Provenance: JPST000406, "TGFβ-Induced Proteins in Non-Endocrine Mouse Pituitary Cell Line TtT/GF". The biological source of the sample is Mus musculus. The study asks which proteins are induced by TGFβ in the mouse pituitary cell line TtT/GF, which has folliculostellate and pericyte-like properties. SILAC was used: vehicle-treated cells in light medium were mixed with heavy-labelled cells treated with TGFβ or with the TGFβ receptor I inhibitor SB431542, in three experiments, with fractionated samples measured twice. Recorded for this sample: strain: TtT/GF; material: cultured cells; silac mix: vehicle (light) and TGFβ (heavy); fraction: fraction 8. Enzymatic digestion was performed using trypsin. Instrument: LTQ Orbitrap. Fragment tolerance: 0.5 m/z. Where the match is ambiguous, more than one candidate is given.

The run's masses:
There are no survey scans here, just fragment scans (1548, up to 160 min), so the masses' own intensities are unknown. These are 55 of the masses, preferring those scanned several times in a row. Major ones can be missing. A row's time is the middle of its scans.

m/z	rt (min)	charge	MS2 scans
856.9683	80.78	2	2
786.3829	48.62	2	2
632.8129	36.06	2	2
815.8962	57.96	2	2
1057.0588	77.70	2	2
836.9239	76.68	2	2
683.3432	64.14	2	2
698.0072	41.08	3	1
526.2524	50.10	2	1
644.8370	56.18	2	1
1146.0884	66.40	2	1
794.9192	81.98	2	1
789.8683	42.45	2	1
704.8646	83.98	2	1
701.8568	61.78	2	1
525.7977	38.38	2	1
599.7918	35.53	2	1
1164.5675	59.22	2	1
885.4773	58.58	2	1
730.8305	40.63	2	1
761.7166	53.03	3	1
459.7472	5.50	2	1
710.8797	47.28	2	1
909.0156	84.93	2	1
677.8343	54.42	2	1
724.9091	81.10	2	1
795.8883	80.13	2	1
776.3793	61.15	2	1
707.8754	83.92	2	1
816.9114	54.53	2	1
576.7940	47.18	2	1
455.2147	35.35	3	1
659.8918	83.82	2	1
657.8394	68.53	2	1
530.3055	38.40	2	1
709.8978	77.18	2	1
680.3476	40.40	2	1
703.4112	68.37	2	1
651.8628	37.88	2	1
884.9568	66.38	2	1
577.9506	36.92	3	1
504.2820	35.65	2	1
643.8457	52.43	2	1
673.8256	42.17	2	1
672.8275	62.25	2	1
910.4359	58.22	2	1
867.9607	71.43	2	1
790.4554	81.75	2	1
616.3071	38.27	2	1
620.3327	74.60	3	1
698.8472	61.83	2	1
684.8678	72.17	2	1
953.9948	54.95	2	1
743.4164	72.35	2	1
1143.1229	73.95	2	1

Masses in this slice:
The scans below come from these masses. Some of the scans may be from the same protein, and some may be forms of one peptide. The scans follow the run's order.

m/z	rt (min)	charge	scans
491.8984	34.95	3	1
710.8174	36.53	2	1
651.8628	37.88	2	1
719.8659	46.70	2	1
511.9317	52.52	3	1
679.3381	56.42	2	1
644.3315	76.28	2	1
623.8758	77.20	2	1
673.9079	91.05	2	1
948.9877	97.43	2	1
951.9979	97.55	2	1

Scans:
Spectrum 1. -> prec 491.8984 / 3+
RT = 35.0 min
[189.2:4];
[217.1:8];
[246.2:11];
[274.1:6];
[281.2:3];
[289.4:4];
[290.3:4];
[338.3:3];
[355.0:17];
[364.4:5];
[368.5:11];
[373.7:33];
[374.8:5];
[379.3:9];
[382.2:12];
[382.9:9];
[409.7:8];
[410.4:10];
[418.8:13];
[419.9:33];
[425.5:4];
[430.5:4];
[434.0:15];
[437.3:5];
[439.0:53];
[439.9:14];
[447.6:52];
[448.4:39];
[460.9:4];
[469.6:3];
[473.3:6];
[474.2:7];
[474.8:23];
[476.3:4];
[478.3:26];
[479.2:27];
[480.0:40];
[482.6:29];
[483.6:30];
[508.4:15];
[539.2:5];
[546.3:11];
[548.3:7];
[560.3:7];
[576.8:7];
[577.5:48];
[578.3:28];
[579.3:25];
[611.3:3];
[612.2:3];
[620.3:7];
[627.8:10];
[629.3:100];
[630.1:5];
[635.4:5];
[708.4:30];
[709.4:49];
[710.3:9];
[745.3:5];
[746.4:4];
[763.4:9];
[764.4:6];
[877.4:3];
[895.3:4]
Fragment matches:
189.2 a2
217.1 b2
379.3 y3
474.8 b10-18^2 or y9-18^2
483.6 y9^2 or b10^2
508.4 y4
629.3 y12^2
709.4 b8
710.3 b8 13C
877.4 b9-18
895.3 b9
Leading candidate: DTPGHGSGWAETPR[Label:13C(6)]
Estimated confidence: 45%
From: Splicing factor 3B subunit 1 (Sf3b1, Q99NB9), if the peptide is right

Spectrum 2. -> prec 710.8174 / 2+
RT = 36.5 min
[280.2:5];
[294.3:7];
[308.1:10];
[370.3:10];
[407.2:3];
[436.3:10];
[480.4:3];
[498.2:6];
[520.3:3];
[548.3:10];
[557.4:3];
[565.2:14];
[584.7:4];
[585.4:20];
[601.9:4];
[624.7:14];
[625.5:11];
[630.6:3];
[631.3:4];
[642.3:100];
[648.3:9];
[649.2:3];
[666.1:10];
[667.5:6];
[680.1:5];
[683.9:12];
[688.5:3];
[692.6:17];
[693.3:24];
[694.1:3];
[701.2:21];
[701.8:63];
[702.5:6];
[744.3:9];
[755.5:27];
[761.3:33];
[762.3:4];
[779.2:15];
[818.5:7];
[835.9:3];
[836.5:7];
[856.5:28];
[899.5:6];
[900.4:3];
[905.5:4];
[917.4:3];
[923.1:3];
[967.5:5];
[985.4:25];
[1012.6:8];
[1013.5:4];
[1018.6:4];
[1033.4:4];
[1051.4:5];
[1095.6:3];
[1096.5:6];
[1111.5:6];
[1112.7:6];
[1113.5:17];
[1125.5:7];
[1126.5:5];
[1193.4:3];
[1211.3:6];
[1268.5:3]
Fragment matches:
280.2 a2
308.1 b2
370.3 y3
436.3 b3
480.4 y4-18
498.2 y4
548.3 b4-17 or y10-18^2
557.4 y10^2
565.2 b4
585.4 y5
642.3 y6
648.3 b5-18
666.1 b5
701.8 prec-18^2
755.5 y7
761.3 b6-18
779.2 b6
818.5 b7-18
836.5 b7
856.5 y8
905.5 b8-18
967.5 y9-18
985.4 y9
1033.4 b9-18
1051.4 b9
1095.6 y10-18
1096.5 y10-17
1113.5 y10
1193.4 b10-18
1211.3 b10
1268.5 b11
Leading candidate: C[Carbamidomethyl]FQETIGSQC[Carbamidomethyl]GK[Label:13C(6)]
Estimated confidence: 99%
From: Latent-transforming growth factor beta-binding protein 1 (Ltbp1, Q8CG19)

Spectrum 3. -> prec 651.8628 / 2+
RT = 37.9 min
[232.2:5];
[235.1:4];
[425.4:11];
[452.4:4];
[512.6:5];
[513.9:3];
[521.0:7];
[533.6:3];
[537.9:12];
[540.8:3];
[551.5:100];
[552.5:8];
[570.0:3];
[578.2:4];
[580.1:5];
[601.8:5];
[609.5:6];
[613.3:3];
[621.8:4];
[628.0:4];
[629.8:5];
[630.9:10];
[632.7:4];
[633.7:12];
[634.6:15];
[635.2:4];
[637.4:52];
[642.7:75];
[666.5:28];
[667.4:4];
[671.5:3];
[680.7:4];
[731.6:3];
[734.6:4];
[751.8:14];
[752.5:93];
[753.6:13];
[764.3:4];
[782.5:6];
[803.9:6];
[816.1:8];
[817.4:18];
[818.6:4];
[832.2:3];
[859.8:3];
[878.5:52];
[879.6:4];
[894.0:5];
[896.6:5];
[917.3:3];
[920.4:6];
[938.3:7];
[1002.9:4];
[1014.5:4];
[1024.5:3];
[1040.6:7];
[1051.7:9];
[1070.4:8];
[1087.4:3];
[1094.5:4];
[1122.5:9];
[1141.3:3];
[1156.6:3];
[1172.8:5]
Fragment matches:
425.4 b3
452.4 y4
533.6 y5-18
551.5 y5
552.5 y5 13C
637.4 b5
642.7 prec-18^2
666.5 y6
667.4 y6 13C
752.5 b6
753.6 b6 13C
878.5 y8
879.6 y8 13C
920.4 b8-18
1040.6 y9
1051.7 b9
1122.5 b10
Leading candidate: YVR[Label:13C(6)]PDDVSLAR[Label:13C(6)]
Estimated confidence: 99%
From: Importin-4 (Ipo4, Q8VI75)

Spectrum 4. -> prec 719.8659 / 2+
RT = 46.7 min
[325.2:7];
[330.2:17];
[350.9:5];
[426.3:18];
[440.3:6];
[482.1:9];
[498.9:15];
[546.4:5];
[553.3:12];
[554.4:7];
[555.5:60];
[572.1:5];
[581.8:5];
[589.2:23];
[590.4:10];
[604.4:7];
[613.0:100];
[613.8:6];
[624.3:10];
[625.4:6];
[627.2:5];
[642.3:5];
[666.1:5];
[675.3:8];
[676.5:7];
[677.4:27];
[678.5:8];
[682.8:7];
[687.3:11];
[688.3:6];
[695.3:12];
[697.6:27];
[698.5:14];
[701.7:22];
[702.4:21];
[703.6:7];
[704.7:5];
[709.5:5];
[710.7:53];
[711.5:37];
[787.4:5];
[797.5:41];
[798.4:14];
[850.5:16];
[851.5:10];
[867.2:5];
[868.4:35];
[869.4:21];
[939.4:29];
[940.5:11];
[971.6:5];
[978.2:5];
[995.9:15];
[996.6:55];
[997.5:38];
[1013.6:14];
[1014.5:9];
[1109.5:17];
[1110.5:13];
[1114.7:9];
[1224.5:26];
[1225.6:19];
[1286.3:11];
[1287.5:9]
Fragment matches:
325.2 y3
330.2 b3
426.3 y4
482.1 b5-18
498.9 y10^2
546.4 y11-18^2
553.3 b6-18
555.5 y11^2
589.2 y5
590.4 y5 13C
613.0 y12^2
624.3 b7-18
642.3 b7
695.3 b8-18
710.7 prec-18^2
797.5 y7
798.4 y7 13C
850.5 b9
851.5 b9 13C
868.4 y8
869.4 y8 13C
939.4 y9
940.5 y9 13C
996.6 y10
997.5 y10 13C
1013.6 b10
1014.5 b10 13C
1109.5 y11
1110.5 y11 13C
1114.7 b11
1224.5 y12
1225.6 y12 13C
Leading candidate: TIDLGAAAHYTGDK[Label:13C(6)]
Estimated confidence: 99%
From: Clathrin interactor 1 (Clint1, Q99KN9)

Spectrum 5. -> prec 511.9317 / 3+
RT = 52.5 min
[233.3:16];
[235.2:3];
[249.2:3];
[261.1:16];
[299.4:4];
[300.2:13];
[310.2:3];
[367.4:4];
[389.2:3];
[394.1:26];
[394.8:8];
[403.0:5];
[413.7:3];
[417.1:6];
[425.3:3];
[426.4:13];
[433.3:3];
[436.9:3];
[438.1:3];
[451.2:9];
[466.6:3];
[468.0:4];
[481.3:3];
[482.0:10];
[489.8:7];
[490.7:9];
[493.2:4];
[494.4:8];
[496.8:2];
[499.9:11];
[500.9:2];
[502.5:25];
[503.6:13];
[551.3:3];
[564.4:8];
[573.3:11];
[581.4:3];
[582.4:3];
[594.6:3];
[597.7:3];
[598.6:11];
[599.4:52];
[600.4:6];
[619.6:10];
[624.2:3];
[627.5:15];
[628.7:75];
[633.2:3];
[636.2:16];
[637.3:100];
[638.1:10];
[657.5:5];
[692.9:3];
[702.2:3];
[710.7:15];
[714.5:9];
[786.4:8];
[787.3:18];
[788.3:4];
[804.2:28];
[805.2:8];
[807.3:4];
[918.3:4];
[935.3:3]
Fragment matches:
261.1 b2
300.2 y5^2
389.2 b3
451.2 y8^2
502.5 y4
564.4 y10-18^2
573.3 y10^2
599.4 y5
600.4 y5 13C
628.7 y11-18^2 or y11-17^2
633.2 b5
637.3 y11^2
710.7 y12^2
787.3 y7
788.3 y7 13C
804.2 b7
805.2 b7 13C
935.3 b8
Leading candidate: LFQEDNGMPVHLK[Label:13C(6)]
Estimated confidence: 99%
From: Cytochrome c oxidase subunit 7A2, mitochondrial (Cox7a2, P48771)

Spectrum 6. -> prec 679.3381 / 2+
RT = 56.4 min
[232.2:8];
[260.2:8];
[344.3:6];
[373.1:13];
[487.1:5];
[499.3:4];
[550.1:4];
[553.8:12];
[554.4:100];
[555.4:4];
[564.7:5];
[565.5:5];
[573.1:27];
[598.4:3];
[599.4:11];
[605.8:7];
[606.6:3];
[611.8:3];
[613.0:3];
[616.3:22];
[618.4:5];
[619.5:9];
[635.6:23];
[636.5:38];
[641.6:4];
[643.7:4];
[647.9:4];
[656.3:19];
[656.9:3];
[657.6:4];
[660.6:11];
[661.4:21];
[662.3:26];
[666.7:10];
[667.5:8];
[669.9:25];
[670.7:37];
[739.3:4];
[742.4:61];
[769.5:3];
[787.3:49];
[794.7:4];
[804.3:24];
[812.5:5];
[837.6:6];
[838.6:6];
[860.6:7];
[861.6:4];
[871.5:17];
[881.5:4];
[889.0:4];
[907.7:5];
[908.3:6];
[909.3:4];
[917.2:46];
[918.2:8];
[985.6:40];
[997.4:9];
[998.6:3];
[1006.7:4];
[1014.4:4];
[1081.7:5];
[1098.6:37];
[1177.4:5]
Fragment matches:
232.2 a2
260.2 b2
344.3 y2
373.1 b3
554.4 y4
555.4 y4 13C
598.4 b5-18
599.4 y10^2 or b5-17
616.3 b5
656.3 b6-17
670.7 prec-18^2
742.4 y6
804.3 b7
871.5 y7
985.6 y8
1014.4 b9
1098.6 y9
Leading candidate: C[Carbamidomethyl]VLNEGMPIYR[Label:13C(6)]
Estimated confidence: 99%
From: DnaJ homolog subfamily A member 1 (Dnaja1, P63037)

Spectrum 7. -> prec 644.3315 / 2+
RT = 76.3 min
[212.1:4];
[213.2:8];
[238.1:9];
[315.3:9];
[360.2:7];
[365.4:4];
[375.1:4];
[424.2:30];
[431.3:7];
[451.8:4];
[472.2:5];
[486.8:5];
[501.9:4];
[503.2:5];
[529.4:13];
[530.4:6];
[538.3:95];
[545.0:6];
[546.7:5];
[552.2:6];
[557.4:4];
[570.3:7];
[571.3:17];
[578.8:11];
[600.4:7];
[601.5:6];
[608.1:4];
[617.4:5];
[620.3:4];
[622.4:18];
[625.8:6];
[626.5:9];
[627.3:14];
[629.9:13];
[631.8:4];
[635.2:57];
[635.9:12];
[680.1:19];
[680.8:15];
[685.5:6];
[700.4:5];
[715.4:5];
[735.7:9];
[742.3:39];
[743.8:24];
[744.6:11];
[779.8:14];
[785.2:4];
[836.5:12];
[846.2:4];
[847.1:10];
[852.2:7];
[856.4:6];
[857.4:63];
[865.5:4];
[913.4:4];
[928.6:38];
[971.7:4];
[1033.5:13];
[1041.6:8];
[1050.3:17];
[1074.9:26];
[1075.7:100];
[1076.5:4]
Fragment matches:
213.2 b2
238.1 y2
360.2 b3
424.2 y3
431.3 b4
529.4 y9-18^2
538.3 y9^2
571.3 y4
578.8 y10-18^2
635.2 prec-18^2
685.5 y5
700.4 b7-17
742.3 y6
836.5 a8
857.4 y7
928.6 y8
1033.5 b9-17
1050.3 b9
1075.7 y9
1076.5 y9 13C
Leading candidate: IVFADGNFWGR[Label:13C(6)]
Estimated confidence: 99%
From: Ornithine aminotransferase, mitochondrial (Oat, P29758)

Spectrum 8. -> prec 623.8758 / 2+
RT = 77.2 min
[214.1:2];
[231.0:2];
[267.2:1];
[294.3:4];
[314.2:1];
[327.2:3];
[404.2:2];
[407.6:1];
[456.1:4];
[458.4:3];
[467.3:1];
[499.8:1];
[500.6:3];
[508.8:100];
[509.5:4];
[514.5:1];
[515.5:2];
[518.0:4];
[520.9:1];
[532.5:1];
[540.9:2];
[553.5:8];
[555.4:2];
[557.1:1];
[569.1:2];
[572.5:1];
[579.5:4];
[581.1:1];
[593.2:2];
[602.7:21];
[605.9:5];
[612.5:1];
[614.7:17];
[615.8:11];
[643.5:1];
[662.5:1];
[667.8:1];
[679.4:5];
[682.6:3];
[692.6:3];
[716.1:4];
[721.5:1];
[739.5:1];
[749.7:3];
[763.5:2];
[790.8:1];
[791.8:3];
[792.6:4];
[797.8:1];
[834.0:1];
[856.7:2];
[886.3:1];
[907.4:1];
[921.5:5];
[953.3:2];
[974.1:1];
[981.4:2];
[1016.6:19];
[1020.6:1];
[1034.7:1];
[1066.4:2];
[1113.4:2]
Fragment matches:
294.3 y2
456.1 b4
508.8 y9^2
579.5 y5
614.7 prec-18^2
692.6 y6
1016.6 y9
Leading candidate: TEPQVLATLLR[Label:13C(6)]
Estimated confidence: 99%
From: Importin-4 (Ipo4, Q8VI75)

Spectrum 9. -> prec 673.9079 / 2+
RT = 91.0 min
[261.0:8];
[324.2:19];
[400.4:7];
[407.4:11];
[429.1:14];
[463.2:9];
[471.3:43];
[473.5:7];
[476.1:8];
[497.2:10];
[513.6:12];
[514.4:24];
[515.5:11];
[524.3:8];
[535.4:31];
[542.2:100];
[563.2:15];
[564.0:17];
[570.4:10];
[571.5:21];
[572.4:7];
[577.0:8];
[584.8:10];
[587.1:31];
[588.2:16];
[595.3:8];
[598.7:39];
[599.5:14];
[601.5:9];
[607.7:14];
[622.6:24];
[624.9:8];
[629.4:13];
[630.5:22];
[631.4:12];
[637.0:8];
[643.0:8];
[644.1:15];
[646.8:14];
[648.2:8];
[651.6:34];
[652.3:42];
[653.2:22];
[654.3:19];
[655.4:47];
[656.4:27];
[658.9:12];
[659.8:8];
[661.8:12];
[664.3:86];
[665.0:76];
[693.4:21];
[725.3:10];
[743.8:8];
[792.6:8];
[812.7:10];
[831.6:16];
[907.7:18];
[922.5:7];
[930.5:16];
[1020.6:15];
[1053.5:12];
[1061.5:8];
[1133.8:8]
Fragment matches:
407.4 y3
535.4 y5
622.6 y6
665.0 prec-18^2
693.4 y7
725.3 b7
792.6 y8
812.7 b8
907.7 y9
922.5 b10-18
1020.6 y10
1053.5 b11
1133.8 y11
Leading candidate: VNILDVASGALLR[Label:13C(6)]
Estimated confidence: 99%
From: Transducin beta-like protein 3 (Tbl3, Q8C4J7)

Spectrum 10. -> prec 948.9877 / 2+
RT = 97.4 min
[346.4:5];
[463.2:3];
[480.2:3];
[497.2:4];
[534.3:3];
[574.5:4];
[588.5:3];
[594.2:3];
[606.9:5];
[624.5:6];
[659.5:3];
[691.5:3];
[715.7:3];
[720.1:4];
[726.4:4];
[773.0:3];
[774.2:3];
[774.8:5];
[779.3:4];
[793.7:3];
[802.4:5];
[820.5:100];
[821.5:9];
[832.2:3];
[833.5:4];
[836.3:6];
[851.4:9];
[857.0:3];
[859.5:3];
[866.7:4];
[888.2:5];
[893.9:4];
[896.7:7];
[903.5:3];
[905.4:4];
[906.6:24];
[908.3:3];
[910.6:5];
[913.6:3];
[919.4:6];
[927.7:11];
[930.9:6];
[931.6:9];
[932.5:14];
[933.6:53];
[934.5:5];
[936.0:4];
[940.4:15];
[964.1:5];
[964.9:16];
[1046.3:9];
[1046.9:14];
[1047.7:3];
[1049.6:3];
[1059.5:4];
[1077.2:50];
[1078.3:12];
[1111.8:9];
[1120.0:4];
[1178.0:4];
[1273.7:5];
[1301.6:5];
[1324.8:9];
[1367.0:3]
Fragment matches:
624.5 y6
802.4 y8-18
820.5 y8
821.5 y8 13C
833.5 b7-18
851.4 b7
857.0 y15^2
933.6 y9
934.5 y9 13C
940.4 prec-18^2
1046.9 y10
1047.7 y10 13C
1049.6 a9
1059.5 b9-18
1273.7 b11
1324.8 y12
Leading candidate: LAMQEFMILPVGASSFR
Estimated confidence: 90%
From: Alpha-enolase (Eno1, P17182)

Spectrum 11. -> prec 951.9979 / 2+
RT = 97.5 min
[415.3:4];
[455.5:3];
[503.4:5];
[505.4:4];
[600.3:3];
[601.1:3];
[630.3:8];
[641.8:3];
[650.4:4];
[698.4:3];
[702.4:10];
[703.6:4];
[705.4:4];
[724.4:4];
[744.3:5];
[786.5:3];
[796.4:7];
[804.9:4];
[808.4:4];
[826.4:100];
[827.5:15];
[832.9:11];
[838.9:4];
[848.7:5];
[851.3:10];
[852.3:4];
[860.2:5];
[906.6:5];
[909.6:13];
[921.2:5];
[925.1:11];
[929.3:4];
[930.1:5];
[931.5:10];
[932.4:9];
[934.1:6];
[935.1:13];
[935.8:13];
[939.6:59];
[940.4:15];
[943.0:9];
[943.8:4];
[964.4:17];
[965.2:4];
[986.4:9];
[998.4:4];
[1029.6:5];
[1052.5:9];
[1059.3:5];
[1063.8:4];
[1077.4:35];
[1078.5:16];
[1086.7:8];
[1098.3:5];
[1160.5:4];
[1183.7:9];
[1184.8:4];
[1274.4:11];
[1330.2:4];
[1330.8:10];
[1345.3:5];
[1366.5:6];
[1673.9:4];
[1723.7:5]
Against scan 10, the neutral mass is about 6.02 Da heavier. The peaks in common include that scan's b7. Shifted by that mass: that scan's y6 to 630.3, y8 to 826.4, y9 to 939.6, y10 to 1052.5.
Fragment matches:
415.3 y3
630.3 y6
808.4 y8-18
826.4 y8
827.5 y8 13C
851.3 b7
852.3 b7 13C
939.6 y9
940.4 y9 13C
943.0 prec-18^2
964.4 b8
1052.5 y10
1077.4 b9
1078.5 b9 13C
1183.7 y11
1184.8 y11 13C
1330.8 y12 or b12
Leading candidate: LAMQEFMILPVGASSFR[Label:13C(6)]
Estimated confidence: 99%
From: Alpha-enolase (Eno1, P17182)

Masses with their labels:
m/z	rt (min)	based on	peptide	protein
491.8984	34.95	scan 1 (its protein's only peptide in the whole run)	DTPGHGSGWAETPR[Label:13C(6)] (only a guess)	Sf3b1, if the peptide is right (rests on one peptide)
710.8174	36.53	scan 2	C[Carbamidomethyl]FQETIGSQC[Carbamidomethyl]GK[Label:13C(6)]	Ltbp1
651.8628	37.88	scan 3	YVR[Label:13C(6)]PDDVSLAR[Label:13C(6)]	Ipo4
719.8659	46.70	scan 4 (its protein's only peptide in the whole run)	TIDLGAAAHYTGDK[Label:13C(6)]	Clint1 (rests on one peptide)
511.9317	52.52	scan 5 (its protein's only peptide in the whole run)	LFQEDNGMPVHLK[Label:13C(6)]	Cox7a2 (rests on one peptide)
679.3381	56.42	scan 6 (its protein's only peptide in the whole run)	C[Carbamidomethyl]VLNEGMPIYR[Label:13C(6)]	Dnaja1 (rests on one peptide)
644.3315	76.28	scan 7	IVFADGNFWGR[Label:13C(6)]	Oat
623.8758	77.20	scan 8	TEPQVLATLLR[Label:13C(6)]	Ipo4
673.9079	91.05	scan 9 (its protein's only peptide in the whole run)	VNILDVASGALLR[Label:13C(6)]	Tbl3 (rests on one peptide)
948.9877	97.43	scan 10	LAMQEFMILPVGASSFR	Eno1
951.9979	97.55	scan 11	LAMQEFMILPVGASSFR[Label:13C(6)]	Eno1

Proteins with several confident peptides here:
- Scans 3 and 8: 2 peptides of Importin-4 (Ipo4, Q8VI75). These scans cover residues 190-200 and 978-988 of its 1082 residues.